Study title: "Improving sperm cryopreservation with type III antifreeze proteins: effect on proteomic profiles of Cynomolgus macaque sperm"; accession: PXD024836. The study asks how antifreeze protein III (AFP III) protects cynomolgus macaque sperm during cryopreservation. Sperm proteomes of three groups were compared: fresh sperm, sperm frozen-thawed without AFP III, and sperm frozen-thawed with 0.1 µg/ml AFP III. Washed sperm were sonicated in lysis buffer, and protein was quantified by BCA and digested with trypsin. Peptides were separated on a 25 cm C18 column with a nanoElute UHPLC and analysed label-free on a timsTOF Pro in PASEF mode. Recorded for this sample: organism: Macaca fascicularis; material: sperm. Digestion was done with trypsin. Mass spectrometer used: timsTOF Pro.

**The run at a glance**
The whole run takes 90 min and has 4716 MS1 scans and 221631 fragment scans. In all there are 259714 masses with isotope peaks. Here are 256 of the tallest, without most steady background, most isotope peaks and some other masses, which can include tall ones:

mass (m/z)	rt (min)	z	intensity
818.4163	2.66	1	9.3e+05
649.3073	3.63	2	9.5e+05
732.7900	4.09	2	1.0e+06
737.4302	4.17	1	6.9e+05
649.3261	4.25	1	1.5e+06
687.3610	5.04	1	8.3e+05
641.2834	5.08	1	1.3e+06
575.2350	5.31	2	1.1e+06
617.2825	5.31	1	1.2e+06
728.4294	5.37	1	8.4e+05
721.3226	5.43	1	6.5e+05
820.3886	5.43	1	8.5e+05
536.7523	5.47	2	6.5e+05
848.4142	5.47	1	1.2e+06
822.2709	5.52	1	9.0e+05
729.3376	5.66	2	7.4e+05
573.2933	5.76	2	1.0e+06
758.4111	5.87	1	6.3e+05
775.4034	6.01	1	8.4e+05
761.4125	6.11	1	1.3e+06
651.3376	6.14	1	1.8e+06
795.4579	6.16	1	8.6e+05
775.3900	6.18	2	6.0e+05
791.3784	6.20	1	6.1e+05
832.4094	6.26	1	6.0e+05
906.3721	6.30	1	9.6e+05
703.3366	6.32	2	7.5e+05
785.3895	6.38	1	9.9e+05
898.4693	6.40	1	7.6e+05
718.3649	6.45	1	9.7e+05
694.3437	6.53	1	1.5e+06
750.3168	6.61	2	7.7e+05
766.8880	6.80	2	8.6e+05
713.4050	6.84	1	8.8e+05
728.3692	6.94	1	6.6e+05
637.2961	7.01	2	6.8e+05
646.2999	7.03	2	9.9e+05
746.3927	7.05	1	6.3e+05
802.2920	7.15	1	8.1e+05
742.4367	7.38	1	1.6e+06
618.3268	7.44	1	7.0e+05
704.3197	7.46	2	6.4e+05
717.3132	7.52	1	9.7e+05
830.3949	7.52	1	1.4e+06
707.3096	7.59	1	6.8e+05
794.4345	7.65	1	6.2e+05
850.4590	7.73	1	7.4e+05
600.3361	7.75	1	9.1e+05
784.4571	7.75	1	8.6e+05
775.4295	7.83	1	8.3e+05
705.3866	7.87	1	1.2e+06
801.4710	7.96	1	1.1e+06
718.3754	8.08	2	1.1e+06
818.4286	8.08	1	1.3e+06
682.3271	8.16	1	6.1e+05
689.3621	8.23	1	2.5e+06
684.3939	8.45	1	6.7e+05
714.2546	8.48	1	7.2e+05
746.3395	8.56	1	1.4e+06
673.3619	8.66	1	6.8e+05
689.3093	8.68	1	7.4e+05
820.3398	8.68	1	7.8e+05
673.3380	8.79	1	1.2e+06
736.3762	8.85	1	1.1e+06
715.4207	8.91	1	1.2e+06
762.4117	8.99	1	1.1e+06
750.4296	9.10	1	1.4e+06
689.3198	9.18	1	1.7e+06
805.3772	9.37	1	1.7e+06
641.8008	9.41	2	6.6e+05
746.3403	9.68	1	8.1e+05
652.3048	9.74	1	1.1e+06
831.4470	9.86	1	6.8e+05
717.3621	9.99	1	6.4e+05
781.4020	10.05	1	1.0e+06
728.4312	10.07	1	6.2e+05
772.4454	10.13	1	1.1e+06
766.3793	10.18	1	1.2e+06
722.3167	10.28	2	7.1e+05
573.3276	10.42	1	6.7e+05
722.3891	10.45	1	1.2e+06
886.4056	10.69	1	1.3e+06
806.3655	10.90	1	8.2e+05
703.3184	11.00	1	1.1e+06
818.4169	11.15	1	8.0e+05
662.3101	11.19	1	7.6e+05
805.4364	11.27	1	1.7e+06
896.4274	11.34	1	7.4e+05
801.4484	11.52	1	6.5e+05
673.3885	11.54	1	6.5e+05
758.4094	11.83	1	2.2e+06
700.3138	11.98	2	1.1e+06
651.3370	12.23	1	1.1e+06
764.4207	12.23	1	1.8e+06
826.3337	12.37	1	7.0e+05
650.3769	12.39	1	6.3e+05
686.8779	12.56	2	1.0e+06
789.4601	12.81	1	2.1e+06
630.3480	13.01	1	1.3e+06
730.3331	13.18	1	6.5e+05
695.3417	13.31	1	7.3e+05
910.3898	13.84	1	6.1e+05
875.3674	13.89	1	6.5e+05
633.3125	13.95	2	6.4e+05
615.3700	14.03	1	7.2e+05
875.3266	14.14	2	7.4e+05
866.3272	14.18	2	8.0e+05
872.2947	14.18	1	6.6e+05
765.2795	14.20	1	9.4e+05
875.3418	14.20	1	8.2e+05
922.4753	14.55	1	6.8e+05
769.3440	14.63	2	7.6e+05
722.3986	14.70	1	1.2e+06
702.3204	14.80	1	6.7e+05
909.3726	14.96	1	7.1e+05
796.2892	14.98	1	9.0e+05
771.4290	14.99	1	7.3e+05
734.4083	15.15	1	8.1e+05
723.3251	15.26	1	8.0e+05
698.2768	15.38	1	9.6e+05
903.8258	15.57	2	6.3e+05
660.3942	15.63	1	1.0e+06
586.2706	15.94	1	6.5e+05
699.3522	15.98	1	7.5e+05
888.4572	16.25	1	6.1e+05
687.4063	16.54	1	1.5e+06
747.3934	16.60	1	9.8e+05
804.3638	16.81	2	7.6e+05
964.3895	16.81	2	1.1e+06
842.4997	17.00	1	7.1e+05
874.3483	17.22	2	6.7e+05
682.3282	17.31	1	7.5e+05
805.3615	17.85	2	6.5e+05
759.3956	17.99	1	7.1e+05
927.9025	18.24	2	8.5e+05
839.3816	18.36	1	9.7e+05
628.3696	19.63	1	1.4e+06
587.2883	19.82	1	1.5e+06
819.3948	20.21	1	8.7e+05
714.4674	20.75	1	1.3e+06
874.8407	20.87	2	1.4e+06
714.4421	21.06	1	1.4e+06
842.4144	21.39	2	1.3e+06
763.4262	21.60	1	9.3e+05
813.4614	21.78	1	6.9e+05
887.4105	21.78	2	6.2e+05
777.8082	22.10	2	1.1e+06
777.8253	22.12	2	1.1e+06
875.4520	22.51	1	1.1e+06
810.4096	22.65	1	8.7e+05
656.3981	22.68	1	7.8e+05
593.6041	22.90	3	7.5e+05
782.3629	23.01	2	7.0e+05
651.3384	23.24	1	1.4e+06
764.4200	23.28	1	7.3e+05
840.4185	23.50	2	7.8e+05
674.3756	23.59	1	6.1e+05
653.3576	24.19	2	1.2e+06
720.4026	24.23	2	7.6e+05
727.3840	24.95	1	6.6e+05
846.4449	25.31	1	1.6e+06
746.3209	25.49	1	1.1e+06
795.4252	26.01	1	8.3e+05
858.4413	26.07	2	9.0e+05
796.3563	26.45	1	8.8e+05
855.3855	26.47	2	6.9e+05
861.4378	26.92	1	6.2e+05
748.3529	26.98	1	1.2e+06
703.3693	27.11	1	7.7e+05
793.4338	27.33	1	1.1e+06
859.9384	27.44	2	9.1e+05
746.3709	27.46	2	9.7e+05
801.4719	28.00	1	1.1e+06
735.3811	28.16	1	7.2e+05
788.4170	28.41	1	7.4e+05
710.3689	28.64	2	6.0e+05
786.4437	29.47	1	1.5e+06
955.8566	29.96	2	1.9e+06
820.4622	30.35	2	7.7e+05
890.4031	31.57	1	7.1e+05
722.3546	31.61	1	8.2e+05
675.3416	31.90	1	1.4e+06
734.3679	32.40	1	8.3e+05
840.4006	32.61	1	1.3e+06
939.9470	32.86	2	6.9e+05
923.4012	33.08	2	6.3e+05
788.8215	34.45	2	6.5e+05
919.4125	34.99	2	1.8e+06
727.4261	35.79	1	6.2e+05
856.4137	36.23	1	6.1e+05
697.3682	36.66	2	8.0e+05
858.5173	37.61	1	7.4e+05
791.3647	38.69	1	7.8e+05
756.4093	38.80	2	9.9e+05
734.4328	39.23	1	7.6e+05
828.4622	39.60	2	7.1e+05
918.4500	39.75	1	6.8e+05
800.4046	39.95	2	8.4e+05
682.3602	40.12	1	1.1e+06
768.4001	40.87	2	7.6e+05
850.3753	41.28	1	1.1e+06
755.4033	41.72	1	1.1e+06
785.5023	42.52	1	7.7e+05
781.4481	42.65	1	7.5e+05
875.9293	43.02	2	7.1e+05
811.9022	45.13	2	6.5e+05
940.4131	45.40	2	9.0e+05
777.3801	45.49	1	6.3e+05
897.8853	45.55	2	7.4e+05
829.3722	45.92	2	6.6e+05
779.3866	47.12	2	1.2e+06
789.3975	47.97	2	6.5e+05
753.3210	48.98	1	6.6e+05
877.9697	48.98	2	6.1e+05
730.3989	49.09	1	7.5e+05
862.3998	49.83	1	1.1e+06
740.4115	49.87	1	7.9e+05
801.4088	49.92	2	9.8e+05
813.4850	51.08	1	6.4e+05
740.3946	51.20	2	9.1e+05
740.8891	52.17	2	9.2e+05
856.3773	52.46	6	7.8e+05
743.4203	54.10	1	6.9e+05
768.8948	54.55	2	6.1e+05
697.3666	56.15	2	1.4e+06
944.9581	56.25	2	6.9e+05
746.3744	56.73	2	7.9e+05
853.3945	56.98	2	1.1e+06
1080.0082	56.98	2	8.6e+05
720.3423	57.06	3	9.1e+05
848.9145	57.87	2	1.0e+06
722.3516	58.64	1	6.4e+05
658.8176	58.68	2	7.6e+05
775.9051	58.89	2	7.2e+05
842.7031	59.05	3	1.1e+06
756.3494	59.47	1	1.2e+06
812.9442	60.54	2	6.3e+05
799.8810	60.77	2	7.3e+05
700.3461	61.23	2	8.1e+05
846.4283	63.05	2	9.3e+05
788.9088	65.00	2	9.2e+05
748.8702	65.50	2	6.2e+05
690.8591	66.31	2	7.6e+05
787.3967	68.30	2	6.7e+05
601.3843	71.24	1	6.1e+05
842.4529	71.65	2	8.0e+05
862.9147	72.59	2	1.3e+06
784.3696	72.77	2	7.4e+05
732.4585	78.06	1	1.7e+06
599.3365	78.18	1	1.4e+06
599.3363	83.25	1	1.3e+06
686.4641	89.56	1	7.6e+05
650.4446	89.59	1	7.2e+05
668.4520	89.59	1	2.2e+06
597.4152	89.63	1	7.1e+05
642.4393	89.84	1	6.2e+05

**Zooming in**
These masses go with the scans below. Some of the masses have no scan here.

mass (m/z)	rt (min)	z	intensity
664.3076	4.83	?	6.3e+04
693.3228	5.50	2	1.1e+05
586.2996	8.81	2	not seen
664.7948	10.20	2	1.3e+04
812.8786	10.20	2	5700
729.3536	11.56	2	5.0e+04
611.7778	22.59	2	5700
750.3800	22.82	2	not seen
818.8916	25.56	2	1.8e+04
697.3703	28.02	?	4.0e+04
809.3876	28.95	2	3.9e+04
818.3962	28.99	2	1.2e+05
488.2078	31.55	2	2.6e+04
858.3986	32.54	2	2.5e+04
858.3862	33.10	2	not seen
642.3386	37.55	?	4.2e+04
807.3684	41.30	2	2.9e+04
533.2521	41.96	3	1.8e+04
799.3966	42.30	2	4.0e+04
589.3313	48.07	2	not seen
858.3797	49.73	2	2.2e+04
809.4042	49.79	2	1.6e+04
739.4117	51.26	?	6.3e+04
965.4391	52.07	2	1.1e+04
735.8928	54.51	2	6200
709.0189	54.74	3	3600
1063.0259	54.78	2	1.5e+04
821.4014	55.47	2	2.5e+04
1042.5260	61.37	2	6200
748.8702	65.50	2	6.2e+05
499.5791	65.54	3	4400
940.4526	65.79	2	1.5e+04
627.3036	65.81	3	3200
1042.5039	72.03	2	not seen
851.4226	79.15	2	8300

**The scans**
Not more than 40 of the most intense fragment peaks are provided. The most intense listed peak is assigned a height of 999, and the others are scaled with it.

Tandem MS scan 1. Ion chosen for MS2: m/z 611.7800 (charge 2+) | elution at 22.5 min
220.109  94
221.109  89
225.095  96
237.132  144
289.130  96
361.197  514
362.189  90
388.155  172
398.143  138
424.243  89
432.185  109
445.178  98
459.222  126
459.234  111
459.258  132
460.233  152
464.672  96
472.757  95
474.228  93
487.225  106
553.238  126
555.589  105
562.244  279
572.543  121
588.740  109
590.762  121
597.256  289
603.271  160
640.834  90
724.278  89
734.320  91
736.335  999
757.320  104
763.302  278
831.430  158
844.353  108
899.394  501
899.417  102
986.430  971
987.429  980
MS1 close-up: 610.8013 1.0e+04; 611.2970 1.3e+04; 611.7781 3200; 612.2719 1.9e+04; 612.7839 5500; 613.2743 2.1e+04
Assignments: 225.095 -> internal HS, 237.132 -> b2, 361.197 -> y2, 388.155 -> internal HSY, 487.225 -> b4, 553.238 -> y8-H2O++, 562.244 -> y8++, 603.271 -> precursor-NH3++, 736.335 -> y5, 844.353 -> b7-H2O, 899.394 -> y6, 986.430 -> y7, 987.429 -> y7 isotope
Potential peptides:
* VHSYPYDWR (confident)

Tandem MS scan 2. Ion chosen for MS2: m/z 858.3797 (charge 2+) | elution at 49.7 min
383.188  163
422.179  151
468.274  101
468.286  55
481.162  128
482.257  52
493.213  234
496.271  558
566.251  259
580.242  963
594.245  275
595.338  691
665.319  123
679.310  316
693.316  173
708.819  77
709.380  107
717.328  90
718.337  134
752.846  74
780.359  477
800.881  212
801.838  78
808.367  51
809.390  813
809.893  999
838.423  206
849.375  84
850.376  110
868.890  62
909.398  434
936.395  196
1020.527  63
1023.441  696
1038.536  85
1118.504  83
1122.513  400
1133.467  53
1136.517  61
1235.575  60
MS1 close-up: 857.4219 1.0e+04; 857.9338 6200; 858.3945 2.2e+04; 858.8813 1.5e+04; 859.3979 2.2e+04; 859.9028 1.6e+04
Assignments: 383.188 -> b4-H3PO4, 422.179 -> y3, 481.162 -> b4, 493.213 -> y4, 496.271 -> b5-H3PO4, 566.251 -> a5, 580.242 -> y5, 594.245 -> b5, 595.338 -> b6-H3PO4, 665.319 -> a6, 679.310 -> y6, 693.316 -> b6, 709.380 -> b7-H3PO4, 717.328 -> y13-H3PO4++, 752.846 -> y14-H3PO4++, 780.359 -> y7, 801.838 -> y14++, 809.390 -> precursor-H3PO4++, 809.893 -> precursor-H3PO4++ isotope, 838.423 -> b8-H3PO4, 849.375 -> precursor-H2O++, 909.398 -> y8, 936.395 -> b8, 1023.441 -> y9, 1038.536 -> b10-H3PO4, 1118.504 -> b10-H2O, 1122.513 -> y10, 1136.517 -> b10, 1235.575 -> y11
Potential peptides:
* IAS[+79.9663]ELVNETVSAC[+57.0215]SR (confident)

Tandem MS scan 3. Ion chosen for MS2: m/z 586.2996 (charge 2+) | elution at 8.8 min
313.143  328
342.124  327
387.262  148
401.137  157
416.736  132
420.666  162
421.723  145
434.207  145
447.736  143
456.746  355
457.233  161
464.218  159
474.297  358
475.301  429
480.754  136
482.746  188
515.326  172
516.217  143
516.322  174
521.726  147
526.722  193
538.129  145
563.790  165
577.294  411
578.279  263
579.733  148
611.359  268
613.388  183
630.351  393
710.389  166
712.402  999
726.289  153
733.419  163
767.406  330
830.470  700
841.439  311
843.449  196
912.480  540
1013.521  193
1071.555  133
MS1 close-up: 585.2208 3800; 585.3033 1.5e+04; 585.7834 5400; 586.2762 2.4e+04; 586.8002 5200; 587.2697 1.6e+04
Assignments: 313.143 -> b4-H2O, 387.262 -> y3, 447.736 -> y8-H2O++, 456.746 -> y8++, 474.297 -> y4, 577.294 -> precursor-H2O++, 611.359 -> y5, 712.402 -> y6, 841.439 -> y7, 912.480 -> y8, 1013.521 -> y9
Potential peptides:
* TGTAETHSLVR (confident)

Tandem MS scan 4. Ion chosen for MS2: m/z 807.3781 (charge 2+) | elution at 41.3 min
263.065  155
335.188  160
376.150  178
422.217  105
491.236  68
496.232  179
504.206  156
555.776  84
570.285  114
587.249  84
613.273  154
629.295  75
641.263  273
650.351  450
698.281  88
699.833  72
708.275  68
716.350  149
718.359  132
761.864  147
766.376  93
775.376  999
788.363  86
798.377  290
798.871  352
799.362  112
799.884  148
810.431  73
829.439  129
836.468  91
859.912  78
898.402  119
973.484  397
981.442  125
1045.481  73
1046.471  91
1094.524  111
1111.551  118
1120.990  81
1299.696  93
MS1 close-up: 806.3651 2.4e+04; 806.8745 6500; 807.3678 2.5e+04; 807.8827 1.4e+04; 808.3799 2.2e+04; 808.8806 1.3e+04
Assignments: 263.065 -> b2, 335.188 -> y3, 376.150 -> b3, 422.217 -> y4, 504.206 -> b4, 555.776 -> y10++, 613.273 -> a5, 641.263 -> b5, 698.281 -> b6, 716.350 -> y6, 775.376 -> precursor-CH4SO++, 798.377 -> precursor-H2O++, 798.871 -> precursor-NH3++, 829.439 -> y7, 898.402 -> b8, 973.484 -> y9, 1045.481 -> b9
Potential peptides:
* M[+15.9949]DLQHGSLFFSTSK (confident)

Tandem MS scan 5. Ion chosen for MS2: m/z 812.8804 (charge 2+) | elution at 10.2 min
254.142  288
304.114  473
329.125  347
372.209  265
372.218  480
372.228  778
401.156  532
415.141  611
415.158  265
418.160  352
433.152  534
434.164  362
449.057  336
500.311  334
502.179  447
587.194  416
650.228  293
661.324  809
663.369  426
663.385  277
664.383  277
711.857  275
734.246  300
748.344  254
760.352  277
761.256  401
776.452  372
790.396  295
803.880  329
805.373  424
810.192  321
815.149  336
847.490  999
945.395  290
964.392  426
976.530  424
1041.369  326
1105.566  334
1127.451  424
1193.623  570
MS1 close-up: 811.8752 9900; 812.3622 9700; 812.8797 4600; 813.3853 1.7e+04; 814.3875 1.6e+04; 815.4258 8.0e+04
Assignments: 304.114 -> b3, 372.228 -> y4, 415.141 -> b4-H2O, 433.152 -> b4, 500.311 -> y5, 502.179 -> b5-H2O, 661.324 -> y12++, 663.385 -> y6, 711.857 -> y13++, 760.352 -> y14-H2O++, 776.452 -> y7, 803.880 -> precursor-H2O++, 847.490 -> y8, 976.530 -> y9, 1105.566 -> y10
Potential peptides:
* SDTESEEALYKPGAK (confident)

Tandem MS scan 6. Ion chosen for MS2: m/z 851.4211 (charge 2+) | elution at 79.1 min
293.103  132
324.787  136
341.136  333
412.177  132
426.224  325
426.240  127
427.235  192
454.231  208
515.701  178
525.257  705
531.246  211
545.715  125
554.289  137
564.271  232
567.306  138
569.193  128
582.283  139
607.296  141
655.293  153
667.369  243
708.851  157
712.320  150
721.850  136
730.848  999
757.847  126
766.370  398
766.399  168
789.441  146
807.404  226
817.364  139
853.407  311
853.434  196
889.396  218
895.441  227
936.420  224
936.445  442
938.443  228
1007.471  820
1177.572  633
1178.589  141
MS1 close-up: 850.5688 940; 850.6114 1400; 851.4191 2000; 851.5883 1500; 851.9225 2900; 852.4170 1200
Assignments: 454.231 -> b5, 525.257 -> b6, 531.246 -> y4, 554.289 -> a7, 564.271 -> b7-H2O, 582.283 -> b7, 721.850 -> y13-H2O++, 730.848 -> y13++, 766.370 -> y14++, 766.399 -> b9, 807.404 -> y6, 895.441 -> b10, 936.445 -> y7, 1007.471 -> y8, 1177.572 -> y10
Potential peptides:
* LGAPDAGLAEYLFDIH (confident)

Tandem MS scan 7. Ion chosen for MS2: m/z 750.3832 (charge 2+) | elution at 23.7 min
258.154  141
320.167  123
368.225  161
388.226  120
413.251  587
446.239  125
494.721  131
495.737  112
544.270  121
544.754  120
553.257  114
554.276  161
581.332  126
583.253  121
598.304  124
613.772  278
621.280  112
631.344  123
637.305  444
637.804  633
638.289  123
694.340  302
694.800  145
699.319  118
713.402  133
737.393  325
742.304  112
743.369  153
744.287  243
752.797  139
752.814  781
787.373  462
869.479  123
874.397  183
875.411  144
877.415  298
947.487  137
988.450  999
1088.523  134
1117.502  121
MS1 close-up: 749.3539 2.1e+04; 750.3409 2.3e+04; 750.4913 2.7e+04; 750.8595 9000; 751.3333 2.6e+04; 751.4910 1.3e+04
Assignments: 258.154 -> y2-H2O, 413.251 -> b3, 494.721 -> y8++, 544.270 -> y9++, 637.305 -> y10++, 637.804 -> y10++ isotope, 713.402 -> b6, 787.373 -> y6, 874.397 -> y7, 947.487 -> b8, 988.450 -> y8
Potential peptides:
* IIWVNSPHYNTR (probable)

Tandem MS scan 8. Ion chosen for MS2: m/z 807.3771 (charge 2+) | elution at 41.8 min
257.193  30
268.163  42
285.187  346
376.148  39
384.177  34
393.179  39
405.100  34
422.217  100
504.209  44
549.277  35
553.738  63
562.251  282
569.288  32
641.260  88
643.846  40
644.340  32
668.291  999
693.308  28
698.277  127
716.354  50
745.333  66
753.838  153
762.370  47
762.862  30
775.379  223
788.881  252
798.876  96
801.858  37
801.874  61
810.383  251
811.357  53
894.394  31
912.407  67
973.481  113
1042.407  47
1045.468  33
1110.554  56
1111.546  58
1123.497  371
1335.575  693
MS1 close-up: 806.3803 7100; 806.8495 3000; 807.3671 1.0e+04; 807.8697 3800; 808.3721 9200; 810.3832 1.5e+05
The same precursor as scan 4 and at about the same time. Recurring here: scan 4's b3, b4, b5, b6, b9, y4, y6 and y9.
Assignments: 376.148 -> b3, 422.217 -> y4, 504.209 -> b4, 569.288 -> y5, 641.260 -> b5, 698.277 -> b6, 716.354 -> y6, 775.379 -> precursor-CH4SO++, 798.876 -> precursor-NH3++, 973.481 -> y9, 1045.468 -> b9, 1110.554 -> y10
Potential peptides:
* M[+15.9949]DLQHGSLFFSTSK (probable)

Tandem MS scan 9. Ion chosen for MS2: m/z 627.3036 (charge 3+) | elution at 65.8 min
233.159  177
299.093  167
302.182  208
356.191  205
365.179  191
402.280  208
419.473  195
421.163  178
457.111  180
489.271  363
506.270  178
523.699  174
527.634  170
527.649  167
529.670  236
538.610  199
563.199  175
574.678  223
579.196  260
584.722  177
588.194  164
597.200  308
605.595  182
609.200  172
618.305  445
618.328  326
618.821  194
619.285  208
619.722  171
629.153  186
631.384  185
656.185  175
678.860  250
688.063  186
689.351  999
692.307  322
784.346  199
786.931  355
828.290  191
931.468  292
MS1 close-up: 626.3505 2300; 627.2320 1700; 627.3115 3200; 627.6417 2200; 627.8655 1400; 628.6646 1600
Assignments: 489.271 -> y5, 618.328 -> y6, 689.351 -> y7, 931.468 -> y9
Potential peptides:
* WLSDGSGVFEIAEASGVR (possible)

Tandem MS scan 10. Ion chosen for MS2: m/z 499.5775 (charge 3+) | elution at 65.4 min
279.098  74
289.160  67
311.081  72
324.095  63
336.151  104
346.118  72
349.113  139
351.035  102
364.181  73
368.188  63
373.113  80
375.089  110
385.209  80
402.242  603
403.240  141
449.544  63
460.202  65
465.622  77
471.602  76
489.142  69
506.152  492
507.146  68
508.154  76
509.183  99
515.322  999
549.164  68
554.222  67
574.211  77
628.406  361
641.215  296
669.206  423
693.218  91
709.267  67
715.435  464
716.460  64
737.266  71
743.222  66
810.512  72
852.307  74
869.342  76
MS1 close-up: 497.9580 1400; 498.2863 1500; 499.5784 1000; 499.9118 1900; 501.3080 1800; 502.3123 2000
Assignments: 289.160 -> y2, 346.118 -> internal TED, 364.181 -> internal YLS, 373.113 -> b3-H2O, 385.209 -> y3-NH3, 402.242 -> y3, 506.152 -> b4, 509.183 -> internal TEDY, 515.322 -> y4, 628.406 -> y5, 641.215 -> a5, 669.206 -> b5, 715.435 -> y6, 810.512 -> y7-H2O, 869.342 -> b7
Potential peptides:
* C[+57.0215]TEDYLSLILNR (confident)

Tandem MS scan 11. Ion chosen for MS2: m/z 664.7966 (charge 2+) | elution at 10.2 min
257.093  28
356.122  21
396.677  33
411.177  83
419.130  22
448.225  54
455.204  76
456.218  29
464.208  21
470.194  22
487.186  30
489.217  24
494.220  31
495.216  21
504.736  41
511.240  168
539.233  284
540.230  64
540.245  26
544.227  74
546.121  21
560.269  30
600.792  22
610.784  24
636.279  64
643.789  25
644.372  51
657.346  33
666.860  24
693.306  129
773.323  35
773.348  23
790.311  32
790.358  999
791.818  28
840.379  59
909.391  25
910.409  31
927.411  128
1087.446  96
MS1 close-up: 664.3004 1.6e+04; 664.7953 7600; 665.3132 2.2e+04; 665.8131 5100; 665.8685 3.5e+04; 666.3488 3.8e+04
Assignments: 411.177 -> internal IC[+57.0215]H, 464.208 -> y8++, 489.217 -> y4, 511.240 -> a5, 539.233 -> b5, 540.230 -> b10-H2O++, 544.227 -> y9++, 636.279 -> b6, 693.306 -> b7, 773.323 -> y7-NH3, 790.358 -> y7, 840.379 -> b8, 927.411 -> y8, 1087.446 -> y9
Potential peptides:
* GAIC[+57.0215]HPGFC[+57.0215]PGR (probable)

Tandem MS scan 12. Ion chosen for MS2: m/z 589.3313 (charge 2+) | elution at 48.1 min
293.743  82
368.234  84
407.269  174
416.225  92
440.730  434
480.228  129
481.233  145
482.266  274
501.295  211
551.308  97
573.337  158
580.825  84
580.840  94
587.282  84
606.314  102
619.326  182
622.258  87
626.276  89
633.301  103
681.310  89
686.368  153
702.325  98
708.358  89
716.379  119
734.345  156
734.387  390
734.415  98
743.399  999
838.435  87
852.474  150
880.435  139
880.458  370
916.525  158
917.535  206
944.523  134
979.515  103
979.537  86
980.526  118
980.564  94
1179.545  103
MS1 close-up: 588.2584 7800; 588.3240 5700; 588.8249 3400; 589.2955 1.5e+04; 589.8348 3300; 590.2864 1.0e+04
Assignments: 416.225 -> b10++, 440.730 -> y10++, 501.295 -> y5, 580.825 -> precursor-NH3++, 686.368 -> y8, 716.379 -> b9-H2O, 734.387 -> b9, 743.399 -> y9, 880.458 -> y10, 916.525 -> a11, 944.523 -> b11, 979.537 -> y11
Potential peptides:
* VVVHGGGAGPISK (confident)

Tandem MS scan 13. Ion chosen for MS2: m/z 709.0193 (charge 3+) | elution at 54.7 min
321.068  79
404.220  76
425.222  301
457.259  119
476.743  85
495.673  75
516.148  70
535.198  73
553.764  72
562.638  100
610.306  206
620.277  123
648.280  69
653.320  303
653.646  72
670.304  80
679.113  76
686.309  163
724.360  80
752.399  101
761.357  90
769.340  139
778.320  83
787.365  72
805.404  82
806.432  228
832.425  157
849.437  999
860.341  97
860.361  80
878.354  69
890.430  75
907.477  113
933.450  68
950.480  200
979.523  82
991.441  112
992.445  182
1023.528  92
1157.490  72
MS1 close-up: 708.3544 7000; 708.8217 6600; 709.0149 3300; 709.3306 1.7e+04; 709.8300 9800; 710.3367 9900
Assignments: 321.068 -> internal C[+57.0215]C[+57.0215], 425.222 -> y7++, 457.259 -> b4, 535.198 -> internal IC[+57.0215]C[+57.0215]T, 653.320 -> y5, 752.399 -> y6, 832.425 -> y7-NH3, 849.437 -> y7, 860.361 -> b7-H2O, 878.354 -> b7, 933.450 -> y8-NH3, 950.480 -> y8, 991.441 -> b8
Potential peptides:
* TEIIC[+57.0215]C[+57.0215]TLIATPVGYDK[+43.0058]K (unlikely)
* TEIIC[+57.0215]C[+57.0215]TLIATPVGYDKK[+43.0058] (unlikely)
The doubt is over which residue is modified.

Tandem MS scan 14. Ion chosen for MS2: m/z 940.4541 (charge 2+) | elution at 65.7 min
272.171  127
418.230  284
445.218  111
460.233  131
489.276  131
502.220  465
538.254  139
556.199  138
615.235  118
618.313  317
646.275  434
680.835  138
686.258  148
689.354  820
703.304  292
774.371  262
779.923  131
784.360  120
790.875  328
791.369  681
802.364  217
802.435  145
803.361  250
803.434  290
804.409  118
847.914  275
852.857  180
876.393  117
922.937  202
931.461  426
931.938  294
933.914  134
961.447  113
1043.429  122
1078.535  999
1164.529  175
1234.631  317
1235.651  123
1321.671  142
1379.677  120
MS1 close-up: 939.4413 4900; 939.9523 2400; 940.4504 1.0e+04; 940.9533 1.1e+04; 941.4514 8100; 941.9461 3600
Assignments: 272.171 -> a2, 418.230 -> y4, 489.276 -> y5, 502.220 -> b4, 618.313 -> y6, 646.275 -> b6, 680.835 -> y14-H2O++, 689.354 -> y7, 703.304 -> b7, 774.371 -> a8, 784.360 -> b8-H2O, 790.875 -> y16++, 802.364 -> b8, 802.435 -> y8, 931.461 -> precursor-H2O++, 931.938 -> precursor-NH3++, 1078.535 -> y10, 1234.631 -> y12, 1321.671 -> y13
Potential peptides:
* WLSDGSGVFEIAEASGVR (confident)

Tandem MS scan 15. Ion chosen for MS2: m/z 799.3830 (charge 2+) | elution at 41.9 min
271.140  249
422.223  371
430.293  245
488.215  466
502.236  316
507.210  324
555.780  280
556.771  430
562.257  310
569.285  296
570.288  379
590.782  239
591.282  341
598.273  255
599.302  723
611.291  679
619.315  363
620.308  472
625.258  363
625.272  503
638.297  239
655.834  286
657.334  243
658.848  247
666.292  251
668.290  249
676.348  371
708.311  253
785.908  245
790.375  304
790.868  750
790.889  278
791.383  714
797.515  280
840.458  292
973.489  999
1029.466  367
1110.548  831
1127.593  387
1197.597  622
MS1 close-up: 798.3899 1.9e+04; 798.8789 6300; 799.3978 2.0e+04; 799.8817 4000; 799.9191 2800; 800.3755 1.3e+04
Relative to scan 8, this peptide measures about 15.99 Da lighter. Recurring here: that scan's y4, y5, y9 and y10. Moved by the same mass: that scan's b4 to 488.215, b5 to 625.272, b9 to 1029.466.
Assignments: 422.223 -> y4, 488.215 -> b4, 555.780 -> y10++, 569.285 -> y5, 611.291 -> y11-NH3++, 625.272 -> b5, 676.348 -> y12++, 790.375 -> precursor-H2O++, 790.868 -> precursor-NH3++, 973.489 -> y9, 1029.466 -> b9, 1110.548 -> y10
Potential peptides:
* MDLQHGSLFFSTSK (likely)

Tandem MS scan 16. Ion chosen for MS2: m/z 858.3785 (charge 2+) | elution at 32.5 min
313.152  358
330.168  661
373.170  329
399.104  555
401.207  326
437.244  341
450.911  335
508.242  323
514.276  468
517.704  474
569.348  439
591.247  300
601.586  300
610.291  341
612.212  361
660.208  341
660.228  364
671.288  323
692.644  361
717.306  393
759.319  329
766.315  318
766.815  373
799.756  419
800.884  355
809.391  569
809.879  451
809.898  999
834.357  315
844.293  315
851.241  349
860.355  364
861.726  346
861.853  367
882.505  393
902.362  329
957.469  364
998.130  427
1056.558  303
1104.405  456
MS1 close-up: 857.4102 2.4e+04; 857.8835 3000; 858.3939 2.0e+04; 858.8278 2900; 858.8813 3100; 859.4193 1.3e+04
Assignments: none made
Potential peptides: not identified

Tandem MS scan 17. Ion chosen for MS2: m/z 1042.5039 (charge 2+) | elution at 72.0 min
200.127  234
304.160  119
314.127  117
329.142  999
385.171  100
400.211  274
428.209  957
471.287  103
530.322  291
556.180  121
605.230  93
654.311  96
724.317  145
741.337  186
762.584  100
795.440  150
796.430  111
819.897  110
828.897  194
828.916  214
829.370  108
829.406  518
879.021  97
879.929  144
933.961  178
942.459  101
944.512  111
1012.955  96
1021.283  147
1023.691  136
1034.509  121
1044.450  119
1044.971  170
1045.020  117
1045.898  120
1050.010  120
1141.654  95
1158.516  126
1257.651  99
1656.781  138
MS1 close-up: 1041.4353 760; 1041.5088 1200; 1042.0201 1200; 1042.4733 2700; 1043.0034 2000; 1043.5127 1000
Assignments: 304.160 -> y2, 329.142 -> b3, 400.211 -> y3-NH3, 428.209 -> b4, 530.322 -> y4, 654.311 -> b6, 724.317 -> b7-NH3, 741.337 -> b7, 819.897 -> y14-H2O++, 828.916 -> y14++, 933.961 -> y16-NH3++, 942.459 -> y16++, 1656.781 -> y14
Potential peptides:
* AEQVPESSDSLFTYLIER (probable)

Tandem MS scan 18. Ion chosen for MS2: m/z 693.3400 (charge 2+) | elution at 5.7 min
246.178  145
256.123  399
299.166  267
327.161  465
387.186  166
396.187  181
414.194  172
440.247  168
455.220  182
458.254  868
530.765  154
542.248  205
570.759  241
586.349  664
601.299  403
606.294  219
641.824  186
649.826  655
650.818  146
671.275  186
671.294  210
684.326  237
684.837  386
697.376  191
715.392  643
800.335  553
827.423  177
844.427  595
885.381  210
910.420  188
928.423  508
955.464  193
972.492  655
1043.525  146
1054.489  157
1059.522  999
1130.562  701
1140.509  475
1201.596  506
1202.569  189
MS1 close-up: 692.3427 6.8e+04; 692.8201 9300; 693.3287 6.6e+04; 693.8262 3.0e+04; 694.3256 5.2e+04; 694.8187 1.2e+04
Assignments: 246.178 -> y2, 256.123 -> b3, 299.166 -> a4, 327.161 -> b4, 387.186 -> internal EEK, 396.187 -> b5-H2O, 414.194 -> b5, 440.247 -> y4-H2O, 455.220 -> internal PAASQ, 458.254 -> y4, 542.248 -> b6, 570.759 -> b11++, 586.349 -> y5, 601.299 -> y11++, 649.826 -> y12++, 671.294 -> b7, 684.326 -> precursor-H2O++, 684.837 -> precursor-NH3++, 697.376 -> y6-H2O, 715.392 -> y6, 800.335 -> b8, 844.427 -> y7, 910.420 -> b9-H2O, 928.423 -> b9, 955.464 -> y8-NH3, 972.492 -> y8, 1059.522 -> y9, 1130.562 -> y10, 1140.509 -> b11, 1201.596 -> y11
Potential peptides:
* SPAASQEEKPDVK (confident)

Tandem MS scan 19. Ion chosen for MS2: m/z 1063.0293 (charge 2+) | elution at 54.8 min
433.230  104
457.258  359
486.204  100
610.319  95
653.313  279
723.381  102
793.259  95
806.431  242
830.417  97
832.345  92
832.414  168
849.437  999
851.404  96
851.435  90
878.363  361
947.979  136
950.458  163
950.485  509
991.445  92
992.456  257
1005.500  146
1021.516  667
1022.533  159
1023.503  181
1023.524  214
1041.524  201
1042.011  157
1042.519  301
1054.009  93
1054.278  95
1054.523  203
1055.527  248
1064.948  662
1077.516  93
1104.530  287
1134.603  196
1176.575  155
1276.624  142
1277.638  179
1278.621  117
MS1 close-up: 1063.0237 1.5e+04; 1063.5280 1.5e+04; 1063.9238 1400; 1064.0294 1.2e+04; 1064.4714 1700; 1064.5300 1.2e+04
Assignments: 433.230 -> y3, 457.258 -> b4, 653.313 -> y5, 832.414 -> y7-NH3, 849.437 -> y7, 878.363 -> b7, 947.979 -> y16++, 950.485 -> y8, 991.445 -> b8, 1021.516 -> y9, 1054.009 -> precursor-H2O++, 1054.523 -> precursor-NH3++, 1104.530 -> b9, 1134.603 -> y10, 1276.624 -> b11, 1277.638 -> b11 isotope
Potential peptides:
* TEIIC[+57.0215]C[+57.0215]TLIATPVGYDK[+43.0058]K (unlikely)
* TEIIC[+57.0215]C[+57.0215]TLIATPVGYDKK[+43.0058] (unlikely)
The doubt is over which residue is modified.

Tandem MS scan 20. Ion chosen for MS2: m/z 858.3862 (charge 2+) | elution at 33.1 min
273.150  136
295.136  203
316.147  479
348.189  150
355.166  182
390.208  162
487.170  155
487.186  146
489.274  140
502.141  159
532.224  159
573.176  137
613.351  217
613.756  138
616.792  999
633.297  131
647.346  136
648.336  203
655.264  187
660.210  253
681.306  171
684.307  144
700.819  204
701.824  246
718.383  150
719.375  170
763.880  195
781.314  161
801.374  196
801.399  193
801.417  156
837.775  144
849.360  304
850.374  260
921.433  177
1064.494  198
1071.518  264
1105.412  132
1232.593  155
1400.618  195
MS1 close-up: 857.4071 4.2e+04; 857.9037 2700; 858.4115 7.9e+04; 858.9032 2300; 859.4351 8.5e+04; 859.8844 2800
Assignments: 502.141 -> y3, 573.176 -> y4, 613.351 -> b6, 660.210 -> y5
Potential peptides:
* IASELVNETVSAC[+57.0215]S[+79.9663]R (unlikely)
* IASELVNETVS[+79.9663]AC[+57.0215]SR (unlikely)
The doubt is over which residue is modified.

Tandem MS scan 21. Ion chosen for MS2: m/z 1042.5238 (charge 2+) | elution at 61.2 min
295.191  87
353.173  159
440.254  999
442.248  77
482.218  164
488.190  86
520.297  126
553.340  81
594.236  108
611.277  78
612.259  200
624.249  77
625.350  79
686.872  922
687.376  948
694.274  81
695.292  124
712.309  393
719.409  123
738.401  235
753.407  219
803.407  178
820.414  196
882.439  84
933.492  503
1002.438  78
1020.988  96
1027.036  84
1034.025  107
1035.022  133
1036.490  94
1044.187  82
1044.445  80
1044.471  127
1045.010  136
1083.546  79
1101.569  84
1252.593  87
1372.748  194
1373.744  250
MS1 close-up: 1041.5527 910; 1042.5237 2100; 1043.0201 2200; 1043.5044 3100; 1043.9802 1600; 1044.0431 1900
Assignments: 353.173 -> b3, 440.254 -> y4, 482.218 -> b4, 488.190 -> internal QEET, 553.340 -> y5, 594.236 -> b5-NH3, 625.350 -> internal PLTEAL, 686.872 -> y14++, 687.376 -> y14++ isotope, 695.292 -> b6-NH3, 712.309 -> b6, 753.407 -> y7, 1002.438 -> b10-H2O, 1034.025 -> precursor-NH3++, 1372.748 -> y14, 1373.744 -> y14 isotope
Potential peptides:
* [-17.0265]-QLQEETPPGGPLTEALPPAR (probable)

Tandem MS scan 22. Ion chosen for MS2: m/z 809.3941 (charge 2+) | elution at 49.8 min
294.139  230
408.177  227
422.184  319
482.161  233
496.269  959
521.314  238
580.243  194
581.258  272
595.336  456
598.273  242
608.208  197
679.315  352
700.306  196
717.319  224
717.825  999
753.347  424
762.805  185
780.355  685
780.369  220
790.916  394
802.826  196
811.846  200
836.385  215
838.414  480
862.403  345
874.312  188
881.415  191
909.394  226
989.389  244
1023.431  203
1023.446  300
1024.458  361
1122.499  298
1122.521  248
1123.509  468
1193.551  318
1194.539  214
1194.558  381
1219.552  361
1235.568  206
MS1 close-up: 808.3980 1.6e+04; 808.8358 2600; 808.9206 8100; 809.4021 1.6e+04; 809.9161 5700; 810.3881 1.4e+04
Assignments: 422.184 -> y3, 496.269 -> b5, 580.243 -> y5, 595.336 -> b6, 679.315 -> y6, 717.319 -> y13++, 780.369 -> y7, 838.414 -> b8, 909.394 -> y8, 1023.446 -> y9, 1024.458 -> y9 isotope, 1122.521 -> y10, 1235.568 -> y11
Potential peptides:
* IAS[-18.0106]ELVNETVSAC[+57.0215]SR (possible)
* IASE[-18.0106]LVNETVSAC[+57.0215]SR (possible)
The doubt is over which residue is modified.

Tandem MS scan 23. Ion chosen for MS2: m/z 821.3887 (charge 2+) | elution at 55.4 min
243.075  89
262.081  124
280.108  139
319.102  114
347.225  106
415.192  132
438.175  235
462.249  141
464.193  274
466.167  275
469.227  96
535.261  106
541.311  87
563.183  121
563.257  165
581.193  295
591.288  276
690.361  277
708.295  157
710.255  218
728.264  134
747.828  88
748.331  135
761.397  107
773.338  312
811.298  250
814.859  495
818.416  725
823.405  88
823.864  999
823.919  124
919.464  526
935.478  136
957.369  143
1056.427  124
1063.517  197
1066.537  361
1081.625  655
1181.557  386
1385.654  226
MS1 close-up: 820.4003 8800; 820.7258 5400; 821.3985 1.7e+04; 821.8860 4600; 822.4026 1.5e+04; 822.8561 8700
Assignments: 280.108 -> a2, 466.167 -> b4, 708.295 -> b6, 1063.517 -> y9
Potential peptides:
* C[+57.0215]FSALELDEAYVPK (possible)

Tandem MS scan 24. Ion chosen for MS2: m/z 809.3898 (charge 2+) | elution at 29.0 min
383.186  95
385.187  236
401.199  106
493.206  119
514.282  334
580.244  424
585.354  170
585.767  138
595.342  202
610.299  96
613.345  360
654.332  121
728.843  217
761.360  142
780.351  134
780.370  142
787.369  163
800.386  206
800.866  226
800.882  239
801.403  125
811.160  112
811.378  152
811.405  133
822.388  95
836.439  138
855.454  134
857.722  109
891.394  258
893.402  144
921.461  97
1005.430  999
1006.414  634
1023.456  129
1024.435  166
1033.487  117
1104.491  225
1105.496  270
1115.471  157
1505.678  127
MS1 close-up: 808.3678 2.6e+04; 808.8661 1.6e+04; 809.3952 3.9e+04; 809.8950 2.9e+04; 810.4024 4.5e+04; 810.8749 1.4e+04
Assignments: 383.186 -> b4-H2O, 401.199 -> b4, 493.206 -> y4, 514.282 -> b5, 580.244 -> y5, 585.354 -> a6, 595.342 -> b6-H2O, 613.345 -> b6, 780.370 -> y7, 800.386 -> precursor-H2O++, 800.882 -> precursor-NH3++, 891.394 -> y8, 921.461 -> b9-H2O, 1005.430 -> y9, 1104.491 -> y10, 1105.496 -> y10 isotope
Potential peptides:
* IASELVNE[-18.0106]TVSAC[+57.0215]SR (unlikely)

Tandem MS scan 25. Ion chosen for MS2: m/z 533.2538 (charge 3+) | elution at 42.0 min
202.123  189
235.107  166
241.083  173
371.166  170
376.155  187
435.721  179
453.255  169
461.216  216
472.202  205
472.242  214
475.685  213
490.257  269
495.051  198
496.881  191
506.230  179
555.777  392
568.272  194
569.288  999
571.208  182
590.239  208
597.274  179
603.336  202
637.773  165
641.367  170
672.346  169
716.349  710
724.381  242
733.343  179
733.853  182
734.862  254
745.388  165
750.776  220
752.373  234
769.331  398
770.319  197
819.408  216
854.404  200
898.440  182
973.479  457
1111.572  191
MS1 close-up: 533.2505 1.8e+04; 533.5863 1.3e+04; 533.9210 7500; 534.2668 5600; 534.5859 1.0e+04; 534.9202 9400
Relative to scan 8, this peptide measures about 16.00 Da lighter. The peaks in common include scan 8's y5, y6 and y9.
Assignments: 376.155 -> b7-H2O++, 506.230 -> b9-H2O++, 555.777 -> y10++, 569.288 -> y5, 716.349 -> y6, 733.853 -> y13++, 769.331 -> b7, 973.479 -> y9
Potential peptides:
* MDLQHGSLFFSTSK (probable)

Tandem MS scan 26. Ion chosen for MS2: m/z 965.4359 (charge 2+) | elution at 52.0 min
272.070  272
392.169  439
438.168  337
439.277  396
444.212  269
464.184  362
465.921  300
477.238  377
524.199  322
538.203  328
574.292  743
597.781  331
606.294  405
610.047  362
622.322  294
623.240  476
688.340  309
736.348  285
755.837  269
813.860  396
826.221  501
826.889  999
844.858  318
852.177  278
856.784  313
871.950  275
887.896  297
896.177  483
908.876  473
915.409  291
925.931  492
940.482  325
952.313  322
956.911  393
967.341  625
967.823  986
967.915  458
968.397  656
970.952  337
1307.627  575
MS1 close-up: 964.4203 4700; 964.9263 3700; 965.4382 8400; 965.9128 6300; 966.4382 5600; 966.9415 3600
Assignments: 477.238 -> y4, 574.292 -> y5, 623.240 -> b5, 956.911 -> precursor-NH3++, 1307.627 -> y11
Potential peptides:
* YDSAWPHEEQLPGSWK (possible)

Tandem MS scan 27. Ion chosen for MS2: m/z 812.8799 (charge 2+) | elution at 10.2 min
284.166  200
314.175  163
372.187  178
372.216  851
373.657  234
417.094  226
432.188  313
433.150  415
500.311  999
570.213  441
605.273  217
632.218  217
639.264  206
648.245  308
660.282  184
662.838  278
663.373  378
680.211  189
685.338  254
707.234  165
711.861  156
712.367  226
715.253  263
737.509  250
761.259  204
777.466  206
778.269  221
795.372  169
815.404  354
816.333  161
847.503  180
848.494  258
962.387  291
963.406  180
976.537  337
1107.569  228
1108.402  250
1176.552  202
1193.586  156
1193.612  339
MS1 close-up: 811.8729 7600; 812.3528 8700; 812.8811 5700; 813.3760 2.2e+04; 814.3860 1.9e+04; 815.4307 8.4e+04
The same precursor as scan 5 and at about the same time. The peaks in common include scan 5's b4, y5, y6, y8, y9 and y13++.
Assignments: 372.216 -> y4, 433.150 -> b4, 500.311 -> y5, 663.373 -> y6, 711.861 -> y13++, 712.367 -> y13++ isotope, 778.269 -> b7, 847.503 -> y8, 962.387 -> b9, 976.537 -> y9
Potential peptides:
* SDTESEEALYKPGAK (probable)

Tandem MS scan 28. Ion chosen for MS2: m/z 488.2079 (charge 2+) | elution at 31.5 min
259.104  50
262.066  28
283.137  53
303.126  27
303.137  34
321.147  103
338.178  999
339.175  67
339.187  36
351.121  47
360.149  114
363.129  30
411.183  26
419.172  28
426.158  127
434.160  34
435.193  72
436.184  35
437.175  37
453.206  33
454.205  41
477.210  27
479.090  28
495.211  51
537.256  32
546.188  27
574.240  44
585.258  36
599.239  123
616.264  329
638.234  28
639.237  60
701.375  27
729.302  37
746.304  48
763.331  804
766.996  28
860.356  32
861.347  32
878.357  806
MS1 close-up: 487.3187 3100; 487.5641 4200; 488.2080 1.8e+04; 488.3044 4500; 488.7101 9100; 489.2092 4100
Assignments: 321.147 -> y2-NH3, 338.178 -> y2, 360.149 -> b3, 426.158 -> internal DFY, 435.193 -> y3-H2O, 453.206 -> y3, 599.239 -> y4-NH3, 616.264 -> y4, 638.234 -> b5, 746.304 -> y5-NH3, 763.331 -> y5, 878.357 -> y6
Potential peptides:
* PDFYDYR (confident)

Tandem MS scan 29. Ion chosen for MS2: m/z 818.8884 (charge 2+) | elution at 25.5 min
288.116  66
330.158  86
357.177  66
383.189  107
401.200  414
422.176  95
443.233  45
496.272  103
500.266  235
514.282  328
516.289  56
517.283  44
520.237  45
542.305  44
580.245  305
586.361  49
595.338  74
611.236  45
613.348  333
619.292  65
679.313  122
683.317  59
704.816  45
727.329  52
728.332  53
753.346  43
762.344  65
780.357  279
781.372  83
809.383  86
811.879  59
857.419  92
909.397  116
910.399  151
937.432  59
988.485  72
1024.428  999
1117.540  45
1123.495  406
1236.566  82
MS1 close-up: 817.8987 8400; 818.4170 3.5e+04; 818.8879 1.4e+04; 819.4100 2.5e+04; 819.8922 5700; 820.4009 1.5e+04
Compared with scan 2, the neutral mass is about 78.98 Da lighter. Shared peaks include scan 2's y3, y5, y6, y7 and y8. Moved by the same mass, divided by the ion's charge: that scan's b8 to 857.419, y14++ to 762.344.
Assignments: 288.116 -> internal ASE, 383.189 -> b4-H2O, 401.200 -> b4, 422.176 -> y3, 496.272 -> b5-H2O, 514.282 -> b5, 580.245 -> y5, 595.338 -> b6-H2O, 613.348 -> b6, 679.313 -> y6, 683.317 -> y12++, 753.346 -> y14-H2O++, 762.344 -> y14++, 780.357 -> y7, 857.419 -> b8, 909.397 -> y8, 1024.428 -> y9, 1123.495 -> y10, 1236.566 -> y11
Potential peptides:
* IASELVN[+0.9840]ETVSAC[+57.0215]SR (probable)

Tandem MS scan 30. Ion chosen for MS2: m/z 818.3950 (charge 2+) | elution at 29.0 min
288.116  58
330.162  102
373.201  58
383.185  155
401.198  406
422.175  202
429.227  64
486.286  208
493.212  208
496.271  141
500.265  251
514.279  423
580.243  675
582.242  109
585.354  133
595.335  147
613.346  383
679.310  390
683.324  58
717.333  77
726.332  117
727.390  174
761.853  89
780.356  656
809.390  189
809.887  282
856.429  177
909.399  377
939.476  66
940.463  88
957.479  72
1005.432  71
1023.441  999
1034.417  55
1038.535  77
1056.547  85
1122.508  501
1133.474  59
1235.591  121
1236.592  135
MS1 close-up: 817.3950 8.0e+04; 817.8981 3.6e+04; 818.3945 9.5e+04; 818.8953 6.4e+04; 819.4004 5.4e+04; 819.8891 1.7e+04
Against scan 29, this peptide measures about 0.99 Da lighter. The peaks in common include scan 29's b4, b5, b6, y3, y5, y6, y7 and y8. Shifted by that mass, divided by the ion's charge: that scan's b8 to 856.429, y9 to 1023.441, y10 to 1122.508, y11 to 1235.591, y14++ to 761.853.
Assignments: 288.116 -> internal ASE, 330.162 -> internal SEL, 373.201 -> a4, 383.185 -> b4-H2O, 401.198 -> b4, 422.175 -> y3, 429.227 -> internal SELV, 486.286 -> a5, 493.212 -> y4, 496.271 -> b5-H2O, 514.279 -> b5, 580.243 -> y5, 585.354 -> a6, 595.335 -> b6-H2O, 613.346 -> b6, 679.310 -> y6, 717.333 -> y13-H2O++, 726.332 -> y13++, 727.390 -> b7, 761.853 -> y14++, 780.356 -> y7, 809.390 -> precursor-H2O++, 809.887 -> precursor-NH3++, 856.429 -> b8, 909.399 -> y8, 957.479 -> b9, 1005.432 -> y9-H2O, 1023.441 -> y9, 1038.535 -> b10-H2O, 1056.547 -> b10, 1122.508 -> y10, 1235.591 -> y11, 1236.592 -> y11 isotope
Potential peptides:
* IASELVNETVSAC[+57.0215]SR (confident)

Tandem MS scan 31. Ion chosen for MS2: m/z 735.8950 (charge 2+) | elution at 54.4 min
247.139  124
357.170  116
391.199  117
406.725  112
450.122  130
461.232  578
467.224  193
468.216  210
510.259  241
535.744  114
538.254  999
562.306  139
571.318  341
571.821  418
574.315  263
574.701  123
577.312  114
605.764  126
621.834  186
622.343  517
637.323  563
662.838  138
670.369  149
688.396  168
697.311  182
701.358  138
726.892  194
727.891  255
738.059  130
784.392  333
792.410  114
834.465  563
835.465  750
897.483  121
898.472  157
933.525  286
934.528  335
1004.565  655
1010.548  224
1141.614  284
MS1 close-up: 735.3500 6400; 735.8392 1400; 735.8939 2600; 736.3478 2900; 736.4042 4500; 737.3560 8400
Assignments: 247.139 -> internal VF, 357.170 -> internal LEN, 461.232 -> y4, 467.224 -> b4, 510.259 -> a5, 538.254 -> b5, 562.306 -> y10-H2O++, 571.318 -> y10++, 571.821 -> y10++ isotope, 574.315 -> y5, 621.834 -> y11++, 637.323 -> b6, 662.838 -> b12++, 670.369 -> y6-NH3, 726.892 -> precursor-H2O++, 784.392 -> b7, 834.465 -> y7, 897.483 -> b8, 933.525 -> y8, 934.528 -> y8 isotope, 1004.565 -> y9, 1010.548 -> b9, 1141.614 -> y10
Potential peptides:
* DLTHAVFILENAK (confident)

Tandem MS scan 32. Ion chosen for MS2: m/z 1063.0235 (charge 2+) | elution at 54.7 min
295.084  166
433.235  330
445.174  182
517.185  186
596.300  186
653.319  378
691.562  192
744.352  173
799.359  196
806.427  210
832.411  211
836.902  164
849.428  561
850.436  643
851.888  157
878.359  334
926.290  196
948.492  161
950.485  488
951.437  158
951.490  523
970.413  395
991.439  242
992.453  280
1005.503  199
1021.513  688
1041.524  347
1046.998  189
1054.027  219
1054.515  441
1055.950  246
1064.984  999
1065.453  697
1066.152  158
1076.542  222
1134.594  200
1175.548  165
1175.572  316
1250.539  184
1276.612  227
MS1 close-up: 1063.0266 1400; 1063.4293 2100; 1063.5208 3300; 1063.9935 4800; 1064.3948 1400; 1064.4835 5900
Assignments: 433.235 -> y3, 596.300 -> y4, 653.319 -> y5, 832.411 -> y7-NH3, 849.428 -> y7, 878.359 -> b7, 950.485 -> y8, 951.490 -> y8 isotope, 991.439 -> b8, 1021.513 -> y9, 1054.027 -> precursor-H2O++, 1054.515 -> precursor-NH3++, 1134.594 -> y10, 1175.572 -> b10, 1276.612 -> b11
Potential peptides:
* TEIIC[+57.0215]C[+57.0215]TLIATPVGYDK[+43.0058]K (unlikely)
* TEIIC[+57.0215]C[+57.0215]TLIATPVGYDKK[+43.0058] (unlikely)
The doubt is over which residue is modified.

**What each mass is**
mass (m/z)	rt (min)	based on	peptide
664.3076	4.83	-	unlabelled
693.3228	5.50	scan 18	SPAASQEEKPDVK
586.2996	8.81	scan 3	TGTAETHSLVR
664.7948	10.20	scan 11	GAIC[+57.0215]HPGFC[+57.0215]PGR
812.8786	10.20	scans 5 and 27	SDTESEEALYKPGAK
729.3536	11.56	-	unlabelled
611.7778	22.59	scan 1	VHSYPYDWR
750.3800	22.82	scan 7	IIWVNSPHYNTR
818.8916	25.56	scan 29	IASELVN[+0.9840]ETVSAC[+57.0215]SR
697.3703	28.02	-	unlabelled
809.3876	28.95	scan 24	IASELVNE[-18.0106]TVSAC[+57.0215]SR (only a guess)
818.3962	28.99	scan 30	IASELVNETVSAC[+57.0215]SR
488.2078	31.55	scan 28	PDFYDYR
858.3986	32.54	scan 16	unlabelled
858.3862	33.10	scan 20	IASELVNETVSAC[+57.0215]S[+79.9663]R (only a guess)
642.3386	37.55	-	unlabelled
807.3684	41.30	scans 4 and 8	M[+15.9949]DLQHGSLFFSTSK
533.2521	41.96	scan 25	MDLQHGSLFFSTSK
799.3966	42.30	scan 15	MDLQHGSLFFSTSK (uncertain)
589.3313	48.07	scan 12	VVVHGGGAGPISK
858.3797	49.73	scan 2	IAS[+79.9663]ELVNETVSAC[+57.0215]SR
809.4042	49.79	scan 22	IAS[-18.0106]ELVNETVSAC[+57.0215]SR (site uncertain)
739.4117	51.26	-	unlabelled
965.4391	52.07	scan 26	YDSAWPHEEQLPGSWK (uncertain)
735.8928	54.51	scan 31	DLTHAVFILENAK
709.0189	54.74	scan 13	TEIIC[+57.0215]C[+57.0215]TLIATPVGYDK[+43.0058]K (only a guess)
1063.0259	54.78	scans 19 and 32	TEIIC[+57.0215]C[+57.0215]TLIATPVGYDK[+43.0058]K (only a guess)
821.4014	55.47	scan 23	C[+57.0215]FSALELDEAYVPK (only a guess)
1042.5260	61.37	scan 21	[-17.0265]-QLQEETPPGGPLTEALPPAR
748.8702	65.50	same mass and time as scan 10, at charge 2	C[+57.0215]TEDYLSLILNR
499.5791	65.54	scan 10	C[+57.0215]TEDYLSLILNR
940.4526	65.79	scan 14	WLSDGSGVFEIAEASGVR
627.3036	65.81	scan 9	WLSDGSGVFEIAEASGVR (uncertain)
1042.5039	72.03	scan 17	AEQVPESSDSLFTYLIER
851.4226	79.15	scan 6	LGAPDAGLAEYLFDIH